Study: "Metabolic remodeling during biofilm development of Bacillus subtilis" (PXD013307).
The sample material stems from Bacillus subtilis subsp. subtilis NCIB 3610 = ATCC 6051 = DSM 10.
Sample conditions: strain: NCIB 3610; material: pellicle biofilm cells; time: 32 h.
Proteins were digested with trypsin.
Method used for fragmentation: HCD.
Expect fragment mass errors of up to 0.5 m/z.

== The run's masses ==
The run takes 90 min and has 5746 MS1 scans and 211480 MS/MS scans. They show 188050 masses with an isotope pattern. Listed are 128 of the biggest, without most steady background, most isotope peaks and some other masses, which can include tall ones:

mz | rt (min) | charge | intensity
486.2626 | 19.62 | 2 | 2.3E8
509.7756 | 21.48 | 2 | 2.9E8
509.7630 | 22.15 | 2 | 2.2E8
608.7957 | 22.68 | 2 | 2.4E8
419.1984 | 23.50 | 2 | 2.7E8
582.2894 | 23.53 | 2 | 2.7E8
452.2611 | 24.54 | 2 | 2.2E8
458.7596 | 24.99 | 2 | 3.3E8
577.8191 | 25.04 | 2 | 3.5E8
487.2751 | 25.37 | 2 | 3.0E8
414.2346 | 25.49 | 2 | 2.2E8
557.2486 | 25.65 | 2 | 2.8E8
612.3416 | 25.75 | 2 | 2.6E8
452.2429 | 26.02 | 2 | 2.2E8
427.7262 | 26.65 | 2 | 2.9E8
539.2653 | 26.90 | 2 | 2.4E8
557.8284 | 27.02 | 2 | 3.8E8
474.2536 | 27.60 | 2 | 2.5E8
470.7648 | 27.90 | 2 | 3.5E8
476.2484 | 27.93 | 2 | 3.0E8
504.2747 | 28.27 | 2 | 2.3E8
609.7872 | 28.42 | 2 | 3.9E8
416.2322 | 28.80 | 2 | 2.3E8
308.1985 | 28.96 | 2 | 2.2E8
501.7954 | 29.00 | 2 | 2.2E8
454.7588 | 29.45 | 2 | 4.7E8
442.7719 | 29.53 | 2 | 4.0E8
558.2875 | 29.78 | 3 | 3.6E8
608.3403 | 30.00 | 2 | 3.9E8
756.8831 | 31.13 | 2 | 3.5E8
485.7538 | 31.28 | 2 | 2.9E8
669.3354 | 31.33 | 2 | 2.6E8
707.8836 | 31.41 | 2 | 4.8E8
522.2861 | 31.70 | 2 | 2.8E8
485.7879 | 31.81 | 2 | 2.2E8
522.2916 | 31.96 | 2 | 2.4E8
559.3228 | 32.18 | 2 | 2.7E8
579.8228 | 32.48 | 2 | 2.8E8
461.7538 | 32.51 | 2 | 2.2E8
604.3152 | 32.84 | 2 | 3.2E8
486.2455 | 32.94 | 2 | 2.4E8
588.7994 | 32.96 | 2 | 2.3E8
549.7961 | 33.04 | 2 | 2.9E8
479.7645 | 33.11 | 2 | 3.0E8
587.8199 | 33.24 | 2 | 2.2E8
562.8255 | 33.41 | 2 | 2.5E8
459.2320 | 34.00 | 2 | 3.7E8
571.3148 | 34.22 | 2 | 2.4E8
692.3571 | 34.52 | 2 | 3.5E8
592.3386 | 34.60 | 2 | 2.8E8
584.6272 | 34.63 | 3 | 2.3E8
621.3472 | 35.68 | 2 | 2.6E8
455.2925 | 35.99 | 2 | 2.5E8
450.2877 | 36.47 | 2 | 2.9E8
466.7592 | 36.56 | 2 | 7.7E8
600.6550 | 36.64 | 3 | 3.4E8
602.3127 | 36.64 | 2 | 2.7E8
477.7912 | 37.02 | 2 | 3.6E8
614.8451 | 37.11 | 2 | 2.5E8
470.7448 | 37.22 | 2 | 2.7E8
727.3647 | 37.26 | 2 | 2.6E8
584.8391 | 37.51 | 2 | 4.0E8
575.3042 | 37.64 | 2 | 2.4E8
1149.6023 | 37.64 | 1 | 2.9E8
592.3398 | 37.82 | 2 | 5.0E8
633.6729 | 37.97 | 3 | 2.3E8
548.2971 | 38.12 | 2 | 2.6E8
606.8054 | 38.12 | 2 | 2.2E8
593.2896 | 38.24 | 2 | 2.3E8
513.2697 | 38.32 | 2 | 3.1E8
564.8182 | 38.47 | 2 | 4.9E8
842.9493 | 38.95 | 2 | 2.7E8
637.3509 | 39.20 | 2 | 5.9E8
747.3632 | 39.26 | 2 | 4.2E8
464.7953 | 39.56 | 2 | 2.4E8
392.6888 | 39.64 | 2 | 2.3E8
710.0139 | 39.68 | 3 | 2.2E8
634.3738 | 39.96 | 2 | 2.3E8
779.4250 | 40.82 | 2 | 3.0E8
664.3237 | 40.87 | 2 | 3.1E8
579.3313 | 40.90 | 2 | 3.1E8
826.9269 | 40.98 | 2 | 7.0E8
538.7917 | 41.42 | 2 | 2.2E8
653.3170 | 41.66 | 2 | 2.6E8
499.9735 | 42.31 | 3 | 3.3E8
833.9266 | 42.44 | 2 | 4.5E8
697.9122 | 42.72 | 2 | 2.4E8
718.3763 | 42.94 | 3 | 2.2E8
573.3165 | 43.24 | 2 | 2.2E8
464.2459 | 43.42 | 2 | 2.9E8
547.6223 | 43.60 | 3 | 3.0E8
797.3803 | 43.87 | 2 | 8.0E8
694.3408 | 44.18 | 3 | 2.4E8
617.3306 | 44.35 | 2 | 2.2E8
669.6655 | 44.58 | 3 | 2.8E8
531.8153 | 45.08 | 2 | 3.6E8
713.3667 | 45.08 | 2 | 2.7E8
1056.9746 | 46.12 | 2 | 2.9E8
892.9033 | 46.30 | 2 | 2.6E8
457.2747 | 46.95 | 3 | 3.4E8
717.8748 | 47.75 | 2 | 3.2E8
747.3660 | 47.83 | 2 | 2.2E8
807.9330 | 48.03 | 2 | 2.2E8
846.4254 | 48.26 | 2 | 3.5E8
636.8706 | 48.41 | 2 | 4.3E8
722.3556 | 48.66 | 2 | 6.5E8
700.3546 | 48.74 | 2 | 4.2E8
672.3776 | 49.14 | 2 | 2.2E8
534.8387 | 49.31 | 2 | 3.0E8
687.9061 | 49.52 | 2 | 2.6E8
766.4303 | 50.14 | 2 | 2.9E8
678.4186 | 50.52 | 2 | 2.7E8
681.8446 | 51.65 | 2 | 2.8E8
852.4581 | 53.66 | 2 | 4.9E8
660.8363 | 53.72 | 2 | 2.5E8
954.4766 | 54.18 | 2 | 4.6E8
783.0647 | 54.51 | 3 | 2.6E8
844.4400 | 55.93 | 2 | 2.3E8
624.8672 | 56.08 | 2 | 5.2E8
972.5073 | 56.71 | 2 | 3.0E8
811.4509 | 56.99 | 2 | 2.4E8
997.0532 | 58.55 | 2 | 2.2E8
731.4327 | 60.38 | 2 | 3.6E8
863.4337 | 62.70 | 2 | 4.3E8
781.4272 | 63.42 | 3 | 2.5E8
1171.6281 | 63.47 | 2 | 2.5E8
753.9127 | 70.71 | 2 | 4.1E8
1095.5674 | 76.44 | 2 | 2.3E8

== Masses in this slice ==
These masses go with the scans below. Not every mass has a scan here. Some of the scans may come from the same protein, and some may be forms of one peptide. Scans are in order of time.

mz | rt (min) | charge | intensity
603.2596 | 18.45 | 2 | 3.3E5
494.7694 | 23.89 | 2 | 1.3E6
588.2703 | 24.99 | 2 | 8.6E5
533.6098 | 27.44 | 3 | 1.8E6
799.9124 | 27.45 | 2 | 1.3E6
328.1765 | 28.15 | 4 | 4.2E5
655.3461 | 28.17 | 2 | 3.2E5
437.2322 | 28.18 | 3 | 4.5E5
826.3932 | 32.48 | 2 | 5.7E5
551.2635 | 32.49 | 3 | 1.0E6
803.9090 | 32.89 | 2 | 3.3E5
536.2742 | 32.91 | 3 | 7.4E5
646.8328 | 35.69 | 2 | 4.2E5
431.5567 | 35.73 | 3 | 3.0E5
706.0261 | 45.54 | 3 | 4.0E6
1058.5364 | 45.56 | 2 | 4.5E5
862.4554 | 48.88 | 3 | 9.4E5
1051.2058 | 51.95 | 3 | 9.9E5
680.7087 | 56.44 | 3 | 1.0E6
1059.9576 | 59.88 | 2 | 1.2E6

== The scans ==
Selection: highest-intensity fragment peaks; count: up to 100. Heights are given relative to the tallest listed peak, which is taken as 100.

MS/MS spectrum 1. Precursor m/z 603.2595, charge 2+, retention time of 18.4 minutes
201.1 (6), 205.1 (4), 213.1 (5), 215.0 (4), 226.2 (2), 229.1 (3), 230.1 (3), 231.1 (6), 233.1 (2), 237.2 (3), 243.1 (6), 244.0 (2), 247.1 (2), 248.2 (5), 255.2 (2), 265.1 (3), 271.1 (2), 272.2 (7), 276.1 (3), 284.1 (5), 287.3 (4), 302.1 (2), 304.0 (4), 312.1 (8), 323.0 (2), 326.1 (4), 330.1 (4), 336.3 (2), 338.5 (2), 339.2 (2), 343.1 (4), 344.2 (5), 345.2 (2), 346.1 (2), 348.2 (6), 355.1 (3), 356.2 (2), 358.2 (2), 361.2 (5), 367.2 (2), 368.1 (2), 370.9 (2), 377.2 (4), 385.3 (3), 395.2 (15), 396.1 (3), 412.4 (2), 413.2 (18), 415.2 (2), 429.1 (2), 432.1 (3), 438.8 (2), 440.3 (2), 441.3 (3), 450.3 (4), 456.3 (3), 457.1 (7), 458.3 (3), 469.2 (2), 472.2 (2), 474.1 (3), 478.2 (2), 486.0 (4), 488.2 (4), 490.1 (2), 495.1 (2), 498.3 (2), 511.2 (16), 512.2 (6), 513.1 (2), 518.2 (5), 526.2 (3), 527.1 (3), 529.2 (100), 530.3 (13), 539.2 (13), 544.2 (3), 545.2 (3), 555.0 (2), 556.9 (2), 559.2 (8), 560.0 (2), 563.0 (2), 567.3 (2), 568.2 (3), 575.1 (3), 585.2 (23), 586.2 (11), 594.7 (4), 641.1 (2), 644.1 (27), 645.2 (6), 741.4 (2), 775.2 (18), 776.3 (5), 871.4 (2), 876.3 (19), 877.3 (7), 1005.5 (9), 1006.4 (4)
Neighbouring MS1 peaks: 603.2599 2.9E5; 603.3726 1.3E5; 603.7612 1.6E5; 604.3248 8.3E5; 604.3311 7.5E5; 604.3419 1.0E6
Candidate peptides:
* EAETMDPQER (confident)
Protein: Polyketide synthase PksL (pksL, Q05470)
Ion assignments: 529.2: y4, 644.1: y5, 876.3: y7, 775.2: y6, 413.2: b4-H2O, 511.2: y4-H2O, 539.2: y9++, 530.3: y4 isotope, 1005.5: y8, 312.1: b3-H2O, 877.3: y7 isotope, 201.1: b2, 645.2: y5 isotope, 776.3: y6 isotope, 1006.4: y8 isotope, 304.0: y2, 330.1: b3, 432.1: y3, 544.2: b5-H2O, 415.2: y3-NH3

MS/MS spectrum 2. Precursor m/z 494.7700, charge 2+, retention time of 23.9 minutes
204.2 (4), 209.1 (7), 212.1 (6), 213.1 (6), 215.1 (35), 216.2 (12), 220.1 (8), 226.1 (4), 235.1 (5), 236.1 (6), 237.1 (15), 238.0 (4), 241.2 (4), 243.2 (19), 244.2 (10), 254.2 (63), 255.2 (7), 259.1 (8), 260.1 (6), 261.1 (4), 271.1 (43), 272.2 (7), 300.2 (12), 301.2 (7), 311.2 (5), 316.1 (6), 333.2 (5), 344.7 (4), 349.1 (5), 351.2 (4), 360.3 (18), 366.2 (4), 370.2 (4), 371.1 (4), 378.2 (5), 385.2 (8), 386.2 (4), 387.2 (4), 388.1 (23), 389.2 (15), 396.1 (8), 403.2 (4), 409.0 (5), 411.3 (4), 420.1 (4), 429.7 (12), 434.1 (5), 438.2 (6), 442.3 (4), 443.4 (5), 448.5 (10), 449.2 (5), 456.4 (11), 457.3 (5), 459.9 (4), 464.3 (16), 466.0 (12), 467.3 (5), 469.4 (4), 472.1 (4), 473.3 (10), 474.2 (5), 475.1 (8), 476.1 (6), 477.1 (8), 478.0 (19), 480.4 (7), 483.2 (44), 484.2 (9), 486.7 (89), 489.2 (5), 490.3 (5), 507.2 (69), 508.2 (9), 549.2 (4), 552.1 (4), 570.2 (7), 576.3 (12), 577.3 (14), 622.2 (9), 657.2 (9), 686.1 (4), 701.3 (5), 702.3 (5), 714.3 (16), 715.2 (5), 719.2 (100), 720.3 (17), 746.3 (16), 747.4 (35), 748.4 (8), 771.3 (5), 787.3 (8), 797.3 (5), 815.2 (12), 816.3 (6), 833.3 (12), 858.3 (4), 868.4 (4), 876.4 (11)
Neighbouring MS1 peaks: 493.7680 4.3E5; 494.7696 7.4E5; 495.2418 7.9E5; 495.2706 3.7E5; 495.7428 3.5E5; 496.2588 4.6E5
Candidate peptides:
* LEGITSPSGK (likely)
Protein: Polyketide synthase PksL (pksL, Q05470), if the peptide is right
Ion assignments: 486.7: prec-NH3++, 215.1: a2, 388.1: y4, 243.2: b2, 746.3: y8, 300.2: b3, 576.3: y6, 385.2: a4, 475.1: y5, 370.2: y4-H2O, 204.2: y2

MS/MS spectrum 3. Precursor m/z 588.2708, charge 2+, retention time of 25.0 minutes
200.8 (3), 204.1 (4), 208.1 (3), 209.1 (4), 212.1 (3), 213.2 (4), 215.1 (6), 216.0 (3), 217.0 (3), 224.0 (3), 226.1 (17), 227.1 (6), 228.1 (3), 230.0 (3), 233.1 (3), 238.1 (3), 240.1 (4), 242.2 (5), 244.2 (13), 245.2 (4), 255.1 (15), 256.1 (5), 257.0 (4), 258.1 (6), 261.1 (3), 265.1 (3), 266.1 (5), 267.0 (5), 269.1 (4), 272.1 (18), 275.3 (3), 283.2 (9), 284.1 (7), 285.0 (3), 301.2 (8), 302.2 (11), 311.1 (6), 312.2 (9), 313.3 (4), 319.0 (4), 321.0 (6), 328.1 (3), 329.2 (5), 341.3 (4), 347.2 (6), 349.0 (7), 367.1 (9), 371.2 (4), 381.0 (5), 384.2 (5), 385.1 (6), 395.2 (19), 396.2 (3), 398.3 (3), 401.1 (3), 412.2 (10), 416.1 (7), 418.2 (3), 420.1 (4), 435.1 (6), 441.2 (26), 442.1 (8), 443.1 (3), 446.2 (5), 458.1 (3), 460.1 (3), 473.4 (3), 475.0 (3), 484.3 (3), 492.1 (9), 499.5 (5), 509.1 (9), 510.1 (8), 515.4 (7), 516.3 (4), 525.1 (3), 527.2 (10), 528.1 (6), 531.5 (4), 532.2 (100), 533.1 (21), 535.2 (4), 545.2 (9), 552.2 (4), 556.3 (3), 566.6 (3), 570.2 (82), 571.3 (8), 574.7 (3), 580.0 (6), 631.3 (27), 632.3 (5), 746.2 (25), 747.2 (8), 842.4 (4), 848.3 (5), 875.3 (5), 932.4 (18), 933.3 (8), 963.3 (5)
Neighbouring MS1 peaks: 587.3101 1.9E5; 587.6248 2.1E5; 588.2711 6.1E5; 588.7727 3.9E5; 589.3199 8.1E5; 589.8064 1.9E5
Candidate peptides:
* ENGEDVPYPR (confident)
Protein: Polyketide synthase PksL (pksL, Q05470)
Ion assignments: 532.2: y4, 631.3: y5, 746.2: y6, 533.1: y4 isotope, 932.4: y8, 272.1: y2, 226.1: b2-H2O, 255.1: y2-NH3, 244.2: b2, 412.2: b4-H2O, 527.2: b5-H2O, 283.2: b3-H2O, 545.2: b5, 301.2: b3, 747.2: y6 isotope, 933.3: y8 isotope, 435.1: y3, 632.3: y5 isotope, 875.3: y7

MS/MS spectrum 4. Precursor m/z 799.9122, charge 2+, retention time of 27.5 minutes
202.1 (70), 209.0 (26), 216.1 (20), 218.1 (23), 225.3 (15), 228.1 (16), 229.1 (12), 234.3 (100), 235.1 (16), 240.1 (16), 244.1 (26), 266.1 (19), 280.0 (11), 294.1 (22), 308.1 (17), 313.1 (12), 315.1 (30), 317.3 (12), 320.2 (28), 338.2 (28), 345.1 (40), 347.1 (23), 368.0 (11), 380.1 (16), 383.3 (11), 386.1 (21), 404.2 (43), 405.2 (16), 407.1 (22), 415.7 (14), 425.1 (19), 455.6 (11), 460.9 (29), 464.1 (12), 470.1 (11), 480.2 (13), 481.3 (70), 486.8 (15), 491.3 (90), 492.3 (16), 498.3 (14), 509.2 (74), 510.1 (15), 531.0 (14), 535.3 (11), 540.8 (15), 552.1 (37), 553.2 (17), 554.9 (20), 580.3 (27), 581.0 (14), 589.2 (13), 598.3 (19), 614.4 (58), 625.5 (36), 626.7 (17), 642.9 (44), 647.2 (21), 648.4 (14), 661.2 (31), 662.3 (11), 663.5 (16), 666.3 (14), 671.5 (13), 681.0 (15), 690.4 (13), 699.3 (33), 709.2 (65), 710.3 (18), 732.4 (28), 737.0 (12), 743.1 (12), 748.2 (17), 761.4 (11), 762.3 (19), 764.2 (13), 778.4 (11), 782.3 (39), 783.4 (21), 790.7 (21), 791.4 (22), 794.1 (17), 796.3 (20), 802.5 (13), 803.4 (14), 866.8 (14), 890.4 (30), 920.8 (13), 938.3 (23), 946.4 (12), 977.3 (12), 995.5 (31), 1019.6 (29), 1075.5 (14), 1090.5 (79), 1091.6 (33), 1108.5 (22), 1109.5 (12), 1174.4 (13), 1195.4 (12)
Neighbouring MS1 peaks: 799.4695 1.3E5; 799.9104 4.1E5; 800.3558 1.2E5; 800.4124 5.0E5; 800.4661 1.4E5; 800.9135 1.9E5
Candidate peptides:
* SNIGHAESAAGISGLSK (confident)
Protein: Polyketide synthase PksL (pksL, Q05470)
Ion assignments: 234.3: y2, 491.3: y5, 1090.5: y12, 509.2: b5, 202.1: b2, 709.2: b7, 614.4: y13++, 642.9: y14++, 404.2: y4, 699.3: y15++, 1091.6: y12 isotope, 661.2: y7, 995.5: b11, 315.1: b3, 890.4: y10, 1019.6: y11, 732.4: y8, 580.3: b6, 347.1: y3, 938.3: b10, 1108.5: b12, 796.3: b8, 216.1: y2-H2O, 710.3: b7 isotope, 405.2: y4 isotope, 510.1: b5 isotope, 803.4: y9, 1109.5: b12 isotope, 1195.4: b13, 662.3: y7 isotope

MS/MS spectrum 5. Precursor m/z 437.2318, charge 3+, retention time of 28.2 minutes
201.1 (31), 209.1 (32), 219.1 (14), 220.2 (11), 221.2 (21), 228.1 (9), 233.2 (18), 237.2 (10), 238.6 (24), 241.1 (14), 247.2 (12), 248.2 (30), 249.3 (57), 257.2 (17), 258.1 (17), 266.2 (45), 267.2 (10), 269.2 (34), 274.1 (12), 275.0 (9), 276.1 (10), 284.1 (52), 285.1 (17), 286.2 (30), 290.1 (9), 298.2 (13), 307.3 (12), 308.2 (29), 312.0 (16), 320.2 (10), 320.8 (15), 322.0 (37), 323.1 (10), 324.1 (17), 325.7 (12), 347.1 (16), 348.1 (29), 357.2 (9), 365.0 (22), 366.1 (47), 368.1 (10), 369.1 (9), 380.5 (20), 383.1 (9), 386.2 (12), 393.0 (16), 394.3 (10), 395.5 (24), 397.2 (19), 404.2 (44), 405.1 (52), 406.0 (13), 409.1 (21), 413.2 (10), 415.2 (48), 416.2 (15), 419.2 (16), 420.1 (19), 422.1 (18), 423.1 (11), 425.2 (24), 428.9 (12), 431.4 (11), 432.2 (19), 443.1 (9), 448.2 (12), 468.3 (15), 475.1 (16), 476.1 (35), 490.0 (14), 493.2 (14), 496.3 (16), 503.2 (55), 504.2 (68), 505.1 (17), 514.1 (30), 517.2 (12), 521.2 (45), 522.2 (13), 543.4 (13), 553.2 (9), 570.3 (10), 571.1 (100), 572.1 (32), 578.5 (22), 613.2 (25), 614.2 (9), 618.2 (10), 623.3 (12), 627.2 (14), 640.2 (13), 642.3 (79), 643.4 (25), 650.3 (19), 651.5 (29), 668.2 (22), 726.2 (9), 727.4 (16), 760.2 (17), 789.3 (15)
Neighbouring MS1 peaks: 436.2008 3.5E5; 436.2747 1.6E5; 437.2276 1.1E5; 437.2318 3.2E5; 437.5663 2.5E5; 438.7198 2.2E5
Candidate peptides:
* QHVGVFAGVMHK (confident)
Protein: Polyketide synthase PksL (pksL, Q05470) (or a close relative)
Ion assignments: 571.1: y5, 642.3: y6, 503.2: b5-H2O, 405.1: b4-NH3, 284.1: y2, 415.2: y3, 521.2: b5, 322.0: y6++, 572.1: y5 isotope, 514.1: y4 or b10++, 643.4: y6 isotope, 668.2: b6, 365.0: b3, 397.2: y3-H2O, 422.1: b4, 496.3: y4-H2O, 347.1: b3-H2O, 789.3: y7, 416.2: y3 isotope, 522.2: b5 isotope, 406.0: b4-NH3 isotope, 448.2: b9++

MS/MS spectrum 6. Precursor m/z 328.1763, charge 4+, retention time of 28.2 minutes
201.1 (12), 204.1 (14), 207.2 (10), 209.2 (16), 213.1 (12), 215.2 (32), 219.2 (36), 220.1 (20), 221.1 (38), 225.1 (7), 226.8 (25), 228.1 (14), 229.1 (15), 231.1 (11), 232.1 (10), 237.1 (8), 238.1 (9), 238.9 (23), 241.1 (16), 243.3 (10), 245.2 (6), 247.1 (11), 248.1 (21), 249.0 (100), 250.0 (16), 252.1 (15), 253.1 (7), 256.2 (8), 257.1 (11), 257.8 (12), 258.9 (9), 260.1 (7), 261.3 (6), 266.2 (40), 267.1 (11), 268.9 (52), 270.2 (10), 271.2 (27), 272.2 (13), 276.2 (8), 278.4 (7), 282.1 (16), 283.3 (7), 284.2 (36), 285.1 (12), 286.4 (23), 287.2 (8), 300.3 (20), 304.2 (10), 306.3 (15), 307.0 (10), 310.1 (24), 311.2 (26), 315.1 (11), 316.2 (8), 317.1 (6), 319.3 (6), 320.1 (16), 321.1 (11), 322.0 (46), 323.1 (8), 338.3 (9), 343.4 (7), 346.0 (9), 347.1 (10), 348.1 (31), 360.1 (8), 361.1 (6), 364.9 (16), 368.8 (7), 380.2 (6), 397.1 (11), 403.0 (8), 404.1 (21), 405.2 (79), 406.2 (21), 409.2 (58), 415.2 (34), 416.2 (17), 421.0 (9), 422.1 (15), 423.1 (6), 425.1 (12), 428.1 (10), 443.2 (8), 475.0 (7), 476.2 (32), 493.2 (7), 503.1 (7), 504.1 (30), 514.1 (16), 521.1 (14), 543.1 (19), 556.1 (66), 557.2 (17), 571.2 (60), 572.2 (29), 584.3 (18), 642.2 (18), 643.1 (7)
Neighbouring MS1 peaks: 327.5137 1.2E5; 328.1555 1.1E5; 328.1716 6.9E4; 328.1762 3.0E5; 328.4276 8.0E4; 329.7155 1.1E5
Same neutral mass as scan 5, at another charge and at about the same time. Recurring here: that scan's b4, y2, y3, y5, y6 and y6++.
Candidate peptides:
* QHVGVFAGVMHK (confident)
Protein: Polyketide synthase PksL (pksL, Q05470) (or a close relative)
Ion assignments: 571.2: y5, 322.0: y6++, 266.2: b2, 284.2: y2, 415.2: y3, 215.2: y6+++, 572.2: y5 isotope, 642.2: y6, 422.1: b4, 643.1: y6 isotope

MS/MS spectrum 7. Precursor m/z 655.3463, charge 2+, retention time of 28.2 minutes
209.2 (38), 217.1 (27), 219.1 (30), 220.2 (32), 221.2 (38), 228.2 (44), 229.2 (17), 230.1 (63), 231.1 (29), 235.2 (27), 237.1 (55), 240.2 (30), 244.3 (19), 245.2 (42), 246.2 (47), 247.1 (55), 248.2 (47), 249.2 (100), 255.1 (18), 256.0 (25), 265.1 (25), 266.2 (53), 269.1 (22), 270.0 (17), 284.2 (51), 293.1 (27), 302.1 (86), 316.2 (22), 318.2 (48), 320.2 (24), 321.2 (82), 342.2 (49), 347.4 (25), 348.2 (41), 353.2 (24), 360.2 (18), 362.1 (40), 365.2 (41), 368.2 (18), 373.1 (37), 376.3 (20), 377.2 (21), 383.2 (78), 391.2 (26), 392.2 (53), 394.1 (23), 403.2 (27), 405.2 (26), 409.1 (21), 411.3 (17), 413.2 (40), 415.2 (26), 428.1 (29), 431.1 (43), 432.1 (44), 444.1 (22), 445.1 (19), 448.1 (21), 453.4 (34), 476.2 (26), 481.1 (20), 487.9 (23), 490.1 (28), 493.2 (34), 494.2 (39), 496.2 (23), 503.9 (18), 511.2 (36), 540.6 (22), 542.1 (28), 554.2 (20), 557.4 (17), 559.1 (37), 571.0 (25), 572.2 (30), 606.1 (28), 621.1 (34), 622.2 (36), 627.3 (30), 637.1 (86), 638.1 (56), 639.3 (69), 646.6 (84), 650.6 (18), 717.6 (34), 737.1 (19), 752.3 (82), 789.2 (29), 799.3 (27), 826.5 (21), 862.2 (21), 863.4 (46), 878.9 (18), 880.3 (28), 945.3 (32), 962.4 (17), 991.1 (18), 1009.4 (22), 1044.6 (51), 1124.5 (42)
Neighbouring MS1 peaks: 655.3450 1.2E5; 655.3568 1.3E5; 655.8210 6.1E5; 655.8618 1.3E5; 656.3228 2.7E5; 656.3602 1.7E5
The same neutral mass as scan 6, in a different charge state and at about the same time. The peaks in common include scan 6's b2, y2 and y3.
Candidate peptides:
* QHVGVFAGVMHK (confident)
Protein: Polyketide synthase PksL (pksL, Q05470) (or a close relative)
Ion assignments: 646.6: prec-H2O++, 266.2: b2, 1044.6: y10, 284.2: y2, 365.2: b3, 348.2: b3-NH3, 945.3: y9, 789.2: y7, 415.2: y3, 405.2: b4-NH3, 347.4: b3-H2O

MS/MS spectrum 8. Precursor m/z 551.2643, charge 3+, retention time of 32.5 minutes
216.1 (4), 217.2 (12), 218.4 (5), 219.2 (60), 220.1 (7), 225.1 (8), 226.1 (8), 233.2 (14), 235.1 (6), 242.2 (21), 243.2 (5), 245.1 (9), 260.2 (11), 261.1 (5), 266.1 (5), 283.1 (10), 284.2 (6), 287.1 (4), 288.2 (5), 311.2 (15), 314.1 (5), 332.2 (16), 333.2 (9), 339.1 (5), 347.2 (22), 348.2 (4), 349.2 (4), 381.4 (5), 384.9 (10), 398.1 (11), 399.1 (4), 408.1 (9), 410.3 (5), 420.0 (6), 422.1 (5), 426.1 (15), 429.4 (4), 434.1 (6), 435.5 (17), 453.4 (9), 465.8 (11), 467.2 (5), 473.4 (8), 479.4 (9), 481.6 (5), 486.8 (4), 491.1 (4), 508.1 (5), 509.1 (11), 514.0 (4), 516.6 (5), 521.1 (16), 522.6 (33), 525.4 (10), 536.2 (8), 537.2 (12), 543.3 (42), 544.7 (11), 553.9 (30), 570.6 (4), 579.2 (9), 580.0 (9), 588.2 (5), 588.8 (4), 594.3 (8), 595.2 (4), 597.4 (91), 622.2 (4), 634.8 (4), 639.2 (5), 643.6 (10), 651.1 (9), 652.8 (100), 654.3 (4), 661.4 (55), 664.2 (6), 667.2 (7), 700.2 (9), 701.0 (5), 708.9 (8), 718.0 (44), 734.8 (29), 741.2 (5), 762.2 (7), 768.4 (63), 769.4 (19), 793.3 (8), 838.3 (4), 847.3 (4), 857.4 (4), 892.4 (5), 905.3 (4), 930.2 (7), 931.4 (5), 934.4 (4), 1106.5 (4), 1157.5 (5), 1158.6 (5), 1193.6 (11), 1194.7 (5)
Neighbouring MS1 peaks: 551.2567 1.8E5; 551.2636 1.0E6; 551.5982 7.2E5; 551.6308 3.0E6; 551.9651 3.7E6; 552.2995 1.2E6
Candidate peptides:
* SPFYVQHETETWK (confident)
Protein: Polyketide synthase PksL (pksL, Q05470)
Ion assignments: 522.6: y12+++, 734.8: y11++, 332.2: b3, 311.2: y7+++, 465.8: y7++, 579.2: y9++, 594.3: b5, 793.3: y6, 664.2: y5, 434.1: y3, 1157.5: y9, 314.1: b3-H2O

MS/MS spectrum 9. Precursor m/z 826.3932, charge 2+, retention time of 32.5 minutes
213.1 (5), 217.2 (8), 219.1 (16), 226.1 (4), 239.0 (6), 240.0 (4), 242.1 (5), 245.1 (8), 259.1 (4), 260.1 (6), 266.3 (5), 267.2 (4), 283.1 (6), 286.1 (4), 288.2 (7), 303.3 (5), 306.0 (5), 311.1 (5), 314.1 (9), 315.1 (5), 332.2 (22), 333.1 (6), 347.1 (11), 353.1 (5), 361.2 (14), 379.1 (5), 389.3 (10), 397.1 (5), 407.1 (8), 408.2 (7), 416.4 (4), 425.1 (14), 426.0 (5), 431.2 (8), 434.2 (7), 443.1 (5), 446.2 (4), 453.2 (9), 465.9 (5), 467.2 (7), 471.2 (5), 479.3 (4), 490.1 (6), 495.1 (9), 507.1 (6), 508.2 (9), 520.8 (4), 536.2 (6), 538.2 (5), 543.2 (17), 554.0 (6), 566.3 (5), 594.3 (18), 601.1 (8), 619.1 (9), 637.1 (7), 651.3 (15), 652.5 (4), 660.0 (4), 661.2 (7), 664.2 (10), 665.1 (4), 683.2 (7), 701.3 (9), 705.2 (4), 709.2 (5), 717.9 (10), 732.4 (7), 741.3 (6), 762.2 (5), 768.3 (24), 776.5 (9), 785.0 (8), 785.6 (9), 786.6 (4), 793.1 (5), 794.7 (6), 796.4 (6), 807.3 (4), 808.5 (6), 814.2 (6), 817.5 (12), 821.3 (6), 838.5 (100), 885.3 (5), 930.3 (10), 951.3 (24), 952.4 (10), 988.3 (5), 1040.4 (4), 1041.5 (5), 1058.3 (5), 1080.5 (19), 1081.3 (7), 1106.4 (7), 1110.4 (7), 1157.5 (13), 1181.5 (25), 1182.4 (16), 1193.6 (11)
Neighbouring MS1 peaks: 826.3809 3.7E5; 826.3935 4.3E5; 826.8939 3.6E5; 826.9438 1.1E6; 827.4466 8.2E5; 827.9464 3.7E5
Same neutral mass as scan 8, at another charge and at about the same time. Recurring here: scan 8's b3, b5, y3, y5 and y9.
Candidate peptides:
* SPFYVQHETETWK (confident)
Protein: Polyketide synthase PksL (pksL, Q05470)
Ion assignments: 332.2: b3, 594.3: b5, 1157.5: y9, 817.5: prec-H2O++, 664.2: y5, 930.3: y7, 495.1: b4, 314.1: b3-H2O, 467.2: a4, 434.2: y3, 1041.5: y8-NH3, 988.3: b8, 566.3: a5, 1040.4: y8-H2O, 665.1: y5 isotope

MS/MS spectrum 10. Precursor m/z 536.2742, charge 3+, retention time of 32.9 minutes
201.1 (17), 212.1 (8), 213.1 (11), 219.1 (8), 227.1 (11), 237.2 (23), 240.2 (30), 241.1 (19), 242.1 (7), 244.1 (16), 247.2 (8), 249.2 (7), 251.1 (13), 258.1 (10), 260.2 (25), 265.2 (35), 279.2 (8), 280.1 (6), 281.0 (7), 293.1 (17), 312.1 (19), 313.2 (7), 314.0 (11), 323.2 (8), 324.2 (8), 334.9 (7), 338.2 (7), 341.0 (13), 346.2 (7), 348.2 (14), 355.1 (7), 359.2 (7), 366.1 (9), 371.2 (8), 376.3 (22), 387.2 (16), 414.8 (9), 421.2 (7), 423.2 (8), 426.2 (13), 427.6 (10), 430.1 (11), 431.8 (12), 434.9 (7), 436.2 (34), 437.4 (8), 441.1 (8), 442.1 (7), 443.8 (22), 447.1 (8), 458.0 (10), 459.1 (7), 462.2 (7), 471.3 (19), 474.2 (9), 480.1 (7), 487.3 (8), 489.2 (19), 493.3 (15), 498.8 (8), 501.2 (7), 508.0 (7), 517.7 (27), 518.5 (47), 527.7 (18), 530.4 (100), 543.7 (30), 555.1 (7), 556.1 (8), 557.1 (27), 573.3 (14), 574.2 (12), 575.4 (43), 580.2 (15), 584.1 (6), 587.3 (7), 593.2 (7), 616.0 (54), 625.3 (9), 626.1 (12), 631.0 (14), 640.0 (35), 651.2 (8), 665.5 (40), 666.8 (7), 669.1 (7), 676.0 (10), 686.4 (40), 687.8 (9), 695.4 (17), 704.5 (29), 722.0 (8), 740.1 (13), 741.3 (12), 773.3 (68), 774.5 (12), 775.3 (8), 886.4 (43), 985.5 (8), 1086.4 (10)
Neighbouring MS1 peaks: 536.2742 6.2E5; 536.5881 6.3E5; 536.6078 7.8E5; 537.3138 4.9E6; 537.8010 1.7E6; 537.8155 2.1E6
Candidate peptides:
* QAEEDGDRIYAVIK (confident)
Protein: Polyketide synthase PksL (pksL, Q05470)
Ion assignments: 530.4: prec-H2O+++, 616.0: b11-H2O++, 575.4: y10++, 665.5: b12-H2O++, 640.0: y11++, 704.5: y12++, 517.7: y9++, 260.2: y2, 312.1: b3-NH3, 489.2: y8++, 573.3: b5, 740.1: y13++, 431.8: y7++, 430.1: y4 or a4, 458.0: b4, 722.0: b13-H2O++, 441.1: b4-NH3, 593.2: y5, 359.2: y3

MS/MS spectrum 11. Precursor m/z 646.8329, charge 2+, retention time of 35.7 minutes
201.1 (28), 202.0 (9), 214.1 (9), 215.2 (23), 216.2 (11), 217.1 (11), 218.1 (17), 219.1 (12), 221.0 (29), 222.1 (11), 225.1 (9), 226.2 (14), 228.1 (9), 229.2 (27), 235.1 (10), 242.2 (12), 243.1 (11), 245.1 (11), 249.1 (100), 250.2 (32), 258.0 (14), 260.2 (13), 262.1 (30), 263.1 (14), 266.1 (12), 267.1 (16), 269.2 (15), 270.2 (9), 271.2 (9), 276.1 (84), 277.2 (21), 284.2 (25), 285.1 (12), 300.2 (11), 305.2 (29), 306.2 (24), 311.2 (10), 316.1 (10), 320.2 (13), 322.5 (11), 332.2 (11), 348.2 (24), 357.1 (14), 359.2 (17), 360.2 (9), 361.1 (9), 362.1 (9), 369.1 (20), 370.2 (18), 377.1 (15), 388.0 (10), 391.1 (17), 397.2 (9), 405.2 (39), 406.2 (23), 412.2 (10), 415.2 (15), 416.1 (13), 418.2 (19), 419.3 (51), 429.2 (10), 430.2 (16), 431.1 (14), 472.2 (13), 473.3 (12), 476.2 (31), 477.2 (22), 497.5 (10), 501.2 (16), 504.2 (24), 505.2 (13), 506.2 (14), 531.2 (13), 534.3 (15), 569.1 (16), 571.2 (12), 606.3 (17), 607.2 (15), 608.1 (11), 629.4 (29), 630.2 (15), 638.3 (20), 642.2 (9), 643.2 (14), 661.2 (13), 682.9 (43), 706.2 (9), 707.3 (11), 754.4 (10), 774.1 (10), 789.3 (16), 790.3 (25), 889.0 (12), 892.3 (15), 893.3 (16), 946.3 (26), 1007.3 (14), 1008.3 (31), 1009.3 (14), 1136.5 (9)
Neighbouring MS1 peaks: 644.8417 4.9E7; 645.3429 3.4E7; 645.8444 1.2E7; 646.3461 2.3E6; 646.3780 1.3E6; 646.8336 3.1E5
Against scan 5, this peptide measures about 17.02 Da lighter. The peaks in common include scan 5's y2, y3, y5 and y7. Moved by the same mass: scan 5's b3 to 348.2, b4 to 405.2, b5 to 504.2.
Candidate peptides:
* [Gln->pyro-Glu]-QHVGVFAGVMHK (confident)
Protein: Polyketide synthase PksL (pksL, Q05470) (or a close relative)
Ion assignments: 249.1: b2, 405.2: b4, 476.2: a5, 221.0: a2, 284.2: y2, 504.2: b5, 348.2: b3, 789.3: y7, 267.1: y2-NH3, 415.2: y3, 320.2: a3, 266.1: y2-H2O, 571.2: y5, 388.0: b4-NH3, 397.2: y3-H2O

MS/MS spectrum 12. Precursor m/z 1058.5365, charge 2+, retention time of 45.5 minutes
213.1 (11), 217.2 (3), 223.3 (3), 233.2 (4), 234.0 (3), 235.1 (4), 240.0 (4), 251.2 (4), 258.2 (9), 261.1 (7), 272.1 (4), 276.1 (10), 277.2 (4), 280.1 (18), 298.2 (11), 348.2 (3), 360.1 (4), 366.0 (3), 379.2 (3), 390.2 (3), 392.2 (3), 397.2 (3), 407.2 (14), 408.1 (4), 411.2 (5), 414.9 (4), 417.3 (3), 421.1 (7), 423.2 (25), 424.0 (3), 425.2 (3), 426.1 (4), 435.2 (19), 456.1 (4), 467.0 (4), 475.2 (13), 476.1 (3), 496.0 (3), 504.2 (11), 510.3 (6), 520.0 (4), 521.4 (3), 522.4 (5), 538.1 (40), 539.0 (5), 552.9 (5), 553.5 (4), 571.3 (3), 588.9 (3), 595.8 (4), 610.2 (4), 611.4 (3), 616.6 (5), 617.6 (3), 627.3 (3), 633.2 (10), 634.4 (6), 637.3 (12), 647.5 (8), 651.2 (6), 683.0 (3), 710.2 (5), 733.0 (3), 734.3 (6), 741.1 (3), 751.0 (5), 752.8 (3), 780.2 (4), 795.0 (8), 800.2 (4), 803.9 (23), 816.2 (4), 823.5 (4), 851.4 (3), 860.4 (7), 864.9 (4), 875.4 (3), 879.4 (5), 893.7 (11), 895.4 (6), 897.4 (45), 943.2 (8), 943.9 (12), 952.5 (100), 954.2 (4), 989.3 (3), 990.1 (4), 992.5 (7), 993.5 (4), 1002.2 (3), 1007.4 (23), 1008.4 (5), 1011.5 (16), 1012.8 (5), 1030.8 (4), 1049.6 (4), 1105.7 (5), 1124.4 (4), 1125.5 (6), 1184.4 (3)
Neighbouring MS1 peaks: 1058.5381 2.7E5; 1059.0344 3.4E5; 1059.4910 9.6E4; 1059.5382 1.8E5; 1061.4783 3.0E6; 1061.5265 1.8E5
Candidate peptides:
* LVPSLHSEELNPYVDFEK (confident)
Protein: Polyketide synthase PksL (pksL, Q05470)
Ion assignments: 952.5: y16++, 897.4: y7, 538.1: y4, 423.2: y3, 803.9: y13++, 1011.5: y8, 637.3: y5, 213.1: b2, 276.1: y2, 258.2: y2-H2O, 795.0: y13-H2O++, 647.5: b6, 992.5: b9, 510.3: b5, 539.0: y4 isotope, 1105.7: b10, 879.4: y7-H2O, 397.2: b4, 379.2: b4-H2O

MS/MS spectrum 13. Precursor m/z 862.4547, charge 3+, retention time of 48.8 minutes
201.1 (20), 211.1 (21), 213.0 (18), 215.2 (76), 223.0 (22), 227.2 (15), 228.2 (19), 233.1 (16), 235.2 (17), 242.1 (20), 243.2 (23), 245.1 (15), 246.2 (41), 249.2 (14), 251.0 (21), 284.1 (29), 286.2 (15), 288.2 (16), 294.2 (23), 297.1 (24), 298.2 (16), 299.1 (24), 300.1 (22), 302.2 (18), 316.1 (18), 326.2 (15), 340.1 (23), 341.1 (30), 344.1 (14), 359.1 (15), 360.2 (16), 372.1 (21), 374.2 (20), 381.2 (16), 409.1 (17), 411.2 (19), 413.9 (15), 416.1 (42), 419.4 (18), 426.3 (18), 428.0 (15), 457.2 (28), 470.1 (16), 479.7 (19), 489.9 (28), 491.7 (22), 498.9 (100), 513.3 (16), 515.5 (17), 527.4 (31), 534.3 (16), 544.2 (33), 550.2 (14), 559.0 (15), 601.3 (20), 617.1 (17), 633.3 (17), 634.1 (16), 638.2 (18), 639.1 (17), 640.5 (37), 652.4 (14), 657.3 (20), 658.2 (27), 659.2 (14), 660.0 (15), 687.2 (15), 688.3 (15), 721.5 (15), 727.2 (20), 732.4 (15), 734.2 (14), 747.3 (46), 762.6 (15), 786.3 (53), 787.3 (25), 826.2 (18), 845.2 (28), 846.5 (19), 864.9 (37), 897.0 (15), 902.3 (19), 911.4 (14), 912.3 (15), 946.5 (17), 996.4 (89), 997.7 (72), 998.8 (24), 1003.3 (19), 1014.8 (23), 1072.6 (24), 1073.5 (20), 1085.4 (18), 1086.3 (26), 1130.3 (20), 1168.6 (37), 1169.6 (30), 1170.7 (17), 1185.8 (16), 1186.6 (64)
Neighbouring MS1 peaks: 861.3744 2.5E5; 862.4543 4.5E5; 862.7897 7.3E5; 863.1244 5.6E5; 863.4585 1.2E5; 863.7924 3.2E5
Candidate peptides:
* TISYVEAHGTGTSLGDPIEIQGLVK (confident)
Protein: Polyketide synthase PksL (pksL, Q05470)
Ion assignments: 498.9: y9++, 996.4: y9, 215.2: b2, 786.3: y7, 416.1: y4, 246.2: y2, 1168.6: y11, 544.2: y5, 1169.6: y11 isotope, 341.1: y3-H2O, 787.3: y7 isotope, 657.3: y6, 479.7: b9++, 1085.4: b21++, 359.1: y3, 911.4: y18++

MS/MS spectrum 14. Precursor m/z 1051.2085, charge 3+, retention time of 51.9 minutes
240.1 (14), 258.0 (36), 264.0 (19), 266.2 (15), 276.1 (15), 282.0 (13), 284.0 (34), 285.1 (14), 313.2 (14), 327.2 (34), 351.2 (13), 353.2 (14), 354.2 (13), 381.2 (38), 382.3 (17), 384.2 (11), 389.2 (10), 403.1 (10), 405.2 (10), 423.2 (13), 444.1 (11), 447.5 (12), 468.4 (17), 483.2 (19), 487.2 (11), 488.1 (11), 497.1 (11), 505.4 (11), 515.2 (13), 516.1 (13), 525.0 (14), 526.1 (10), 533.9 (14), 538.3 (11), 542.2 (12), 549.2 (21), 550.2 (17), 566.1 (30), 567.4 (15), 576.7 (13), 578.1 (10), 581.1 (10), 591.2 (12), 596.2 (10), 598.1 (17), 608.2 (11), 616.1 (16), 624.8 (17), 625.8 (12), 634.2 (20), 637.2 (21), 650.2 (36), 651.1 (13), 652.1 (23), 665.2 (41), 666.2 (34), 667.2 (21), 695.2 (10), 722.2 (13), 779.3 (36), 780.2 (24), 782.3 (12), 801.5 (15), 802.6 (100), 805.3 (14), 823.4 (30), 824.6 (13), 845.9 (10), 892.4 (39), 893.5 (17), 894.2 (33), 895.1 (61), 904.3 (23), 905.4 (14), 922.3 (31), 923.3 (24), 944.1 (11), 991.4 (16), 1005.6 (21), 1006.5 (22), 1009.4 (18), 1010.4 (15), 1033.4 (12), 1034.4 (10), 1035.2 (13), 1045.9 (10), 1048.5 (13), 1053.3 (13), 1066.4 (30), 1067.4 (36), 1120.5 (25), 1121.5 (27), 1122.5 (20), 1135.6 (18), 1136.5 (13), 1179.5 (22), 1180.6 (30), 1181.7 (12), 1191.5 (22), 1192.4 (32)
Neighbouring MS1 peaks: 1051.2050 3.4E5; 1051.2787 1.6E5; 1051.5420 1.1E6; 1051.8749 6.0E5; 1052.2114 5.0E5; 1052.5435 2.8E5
Candidate peptides:
* GSAVNHVGTVSGISVPSPVSQADLIETC[Carbamidomethyl]LEK (confident)
Protein: Polyketide synthase PksL (pksL, Q05470)
Ion assignments: 665.2: b7, 892.4: y7, 650.2: y5, 779.3: y6, 258.0: y2-H2O, 284.0: b6++, 894.2: y16++, 922.3: b10, 566.1: b6, 1066.4: b12, 1120.5: y9, 1179.5: b13, 1191.5: y10, 549.2: y4, 1009.4: b11, 893.5: y7 isotope, 991.4: b11-H2O, 276.1: y2, 805.3: b9-H2O, 651.1: y5 isotope, 722.2: b8, 505.4: b11++, 389.2: y3

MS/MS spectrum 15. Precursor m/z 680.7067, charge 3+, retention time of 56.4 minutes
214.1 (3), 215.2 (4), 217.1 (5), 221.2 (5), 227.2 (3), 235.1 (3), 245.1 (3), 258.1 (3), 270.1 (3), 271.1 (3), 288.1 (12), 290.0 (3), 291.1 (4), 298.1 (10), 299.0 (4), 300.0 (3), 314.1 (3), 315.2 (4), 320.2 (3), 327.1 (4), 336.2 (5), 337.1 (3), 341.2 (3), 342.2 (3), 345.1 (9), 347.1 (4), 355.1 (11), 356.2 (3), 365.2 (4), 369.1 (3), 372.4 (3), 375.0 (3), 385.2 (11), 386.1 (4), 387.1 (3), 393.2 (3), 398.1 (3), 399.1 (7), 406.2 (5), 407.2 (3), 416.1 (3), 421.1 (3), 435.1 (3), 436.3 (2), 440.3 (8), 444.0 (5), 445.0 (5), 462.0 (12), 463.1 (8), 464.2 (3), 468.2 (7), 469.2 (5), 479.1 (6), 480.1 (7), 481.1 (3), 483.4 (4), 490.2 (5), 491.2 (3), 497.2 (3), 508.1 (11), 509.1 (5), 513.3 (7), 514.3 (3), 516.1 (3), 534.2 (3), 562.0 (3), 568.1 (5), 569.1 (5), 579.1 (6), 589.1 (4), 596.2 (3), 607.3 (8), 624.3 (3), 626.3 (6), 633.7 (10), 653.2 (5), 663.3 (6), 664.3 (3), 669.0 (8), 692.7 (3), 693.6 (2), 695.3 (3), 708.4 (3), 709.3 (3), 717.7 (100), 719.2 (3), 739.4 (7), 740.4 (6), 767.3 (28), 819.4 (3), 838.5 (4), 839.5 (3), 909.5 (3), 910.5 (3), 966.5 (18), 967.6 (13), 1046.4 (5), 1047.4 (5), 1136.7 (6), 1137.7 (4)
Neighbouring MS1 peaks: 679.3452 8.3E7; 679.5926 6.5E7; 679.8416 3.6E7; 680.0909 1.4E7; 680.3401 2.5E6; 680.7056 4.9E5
Candidate peptides:
* DGDGYVPAEGIGAVLLKPLR (probable)
Protein: Polyketide synthase PksL (pksL, Q05470)
Ion assignments: 717.7: y14++, 767.3: y15++, 966.5: y9, 967.6: y9 isotope, 288.1: y2 or b3, 508.1: b5, 385.2: y3, 633.7: y12++, 345.1: b4, 669.0: y13++, 513.3: y4, 739.4: y6, 1136.7: y11, 626.3: y5, 838.5: y7, 1137.7: y11 isotope, 909.5: y8, 514.3: y4 isotope

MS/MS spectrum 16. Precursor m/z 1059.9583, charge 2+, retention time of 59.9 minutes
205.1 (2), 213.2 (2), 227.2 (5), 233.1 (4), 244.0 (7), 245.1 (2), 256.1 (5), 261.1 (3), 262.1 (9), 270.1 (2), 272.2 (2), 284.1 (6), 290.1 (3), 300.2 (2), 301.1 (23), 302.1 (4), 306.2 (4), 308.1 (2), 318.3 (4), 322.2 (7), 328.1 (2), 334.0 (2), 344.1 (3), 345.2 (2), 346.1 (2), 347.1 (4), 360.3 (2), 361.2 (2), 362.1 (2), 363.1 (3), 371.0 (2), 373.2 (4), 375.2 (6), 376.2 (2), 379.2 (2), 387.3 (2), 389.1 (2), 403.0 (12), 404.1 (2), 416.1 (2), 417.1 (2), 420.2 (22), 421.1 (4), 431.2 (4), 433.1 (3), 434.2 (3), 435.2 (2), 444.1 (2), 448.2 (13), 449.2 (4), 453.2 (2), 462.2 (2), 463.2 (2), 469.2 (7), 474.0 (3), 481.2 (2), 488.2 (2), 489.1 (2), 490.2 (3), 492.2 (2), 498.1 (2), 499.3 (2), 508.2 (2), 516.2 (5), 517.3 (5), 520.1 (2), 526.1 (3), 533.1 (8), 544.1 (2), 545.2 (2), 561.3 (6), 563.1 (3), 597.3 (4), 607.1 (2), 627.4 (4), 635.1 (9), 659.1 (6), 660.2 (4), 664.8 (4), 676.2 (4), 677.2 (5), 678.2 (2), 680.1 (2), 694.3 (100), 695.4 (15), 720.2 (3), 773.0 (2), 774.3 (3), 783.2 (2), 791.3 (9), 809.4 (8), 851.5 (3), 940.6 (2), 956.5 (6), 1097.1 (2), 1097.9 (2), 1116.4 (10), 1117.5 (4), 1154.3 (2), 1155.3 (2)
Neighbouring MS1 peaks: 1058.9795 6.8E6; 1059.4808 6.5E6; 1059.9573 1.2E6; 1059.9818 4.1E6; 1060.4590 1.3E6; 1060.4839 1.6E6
Candidate peptides:
* WGGFIDDPDC[Carbamidomethyl]FDPQFFR (confident)
Protein: Polyketide synthase PksL (pksL, Q05470)
Ion assignments: 694.3: y5, 301.1: b3, 420.2: a4, 695.4: y5 isotope, 448.2: b4, 1116.4: y8, 791.3: b7, 809.4: y6, 469.2: y3, 322.2: y2, 244.0: b2, 561.3: b5, 956.5: y7, 1117.5: y8 isotope, 597.3: y4, 676.2: b6, 449.2: b4 isotope

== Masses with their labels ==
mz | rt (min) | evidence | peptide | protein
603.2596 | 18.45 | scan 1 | EAETMDPQER | pksL
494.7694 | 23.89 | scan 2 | LEGITSPSGK (uncertain) | pksL, if the peptide is right
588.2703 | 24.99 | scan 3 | ENGEDVPYPR | pksL
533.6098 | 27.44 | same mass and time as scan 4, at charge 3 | SNIGHAESAAGISGLSK | pksL
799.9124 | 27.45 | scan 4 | SNIGHAESAAGISGLSK | pksL
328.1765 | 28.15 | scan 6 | QHVGVFAGVMHK | pksL (or a close relative)
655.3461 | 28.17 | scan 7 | QHVGVFAGVMHK | pksL (or a close relative)
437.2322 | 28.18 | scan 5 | QHVGVFAGVMHK | pksL (or a close relative)
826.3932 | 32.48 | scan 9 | SPFYVQHETETWK | pksL
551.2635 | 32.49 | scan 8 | SPFYVQHETETWK | pksL
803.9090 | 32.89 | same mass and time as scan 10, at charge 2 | QAEEDGDRIYAVIK | pksL
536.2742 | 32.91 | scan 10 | QAEEDGDRIYAVIK | pksL
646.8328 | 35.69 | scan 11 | [Gln->pyro-Glu]-QHVGVFAGVMHK | pksL (or a close relative)
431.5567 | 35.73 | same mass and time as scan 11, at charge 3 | [Gln->pyro-Glu]-QHVGVFAGVMHK | pksL (or a close relative)
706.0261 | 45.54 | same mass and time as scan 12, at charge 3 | LVPSLHSEELNPYVDFEK | pksL
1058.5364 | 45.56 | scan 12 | LVPSLHSEELNPYVDFEK | pksL
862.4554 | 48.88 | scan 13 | TISYVEAHGTGTSLGDPIEIQGLVK | pksL
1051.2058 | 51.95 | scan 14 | GSAVNHVGTVSGISVPSPVSQADLIETC[Carbamidomethyl]LEK | pksL
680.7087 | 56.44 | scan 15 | DGDGYVPAEGIGAVLLKPLR | pksL
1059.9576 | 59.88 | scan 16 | WGGFIDDPDC[Carbamidomethyl]FDPQFFR | pksL

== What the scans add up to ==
- Scans 1, 3, 4, 5, 6, 7, 8, 9, 10, 11, 12, 13, 14, 15 and 16: 11 peptides of Polyketide synthase PksL (pksL, Q05470). These scans cover residues 492-508, 513-522, 552-563, 666-730, 737-761, 780-796, 806-836 and 842-851 of its 4538 residues. 1 of the peptides could also come from a close relative. Scan 2 may belong here too.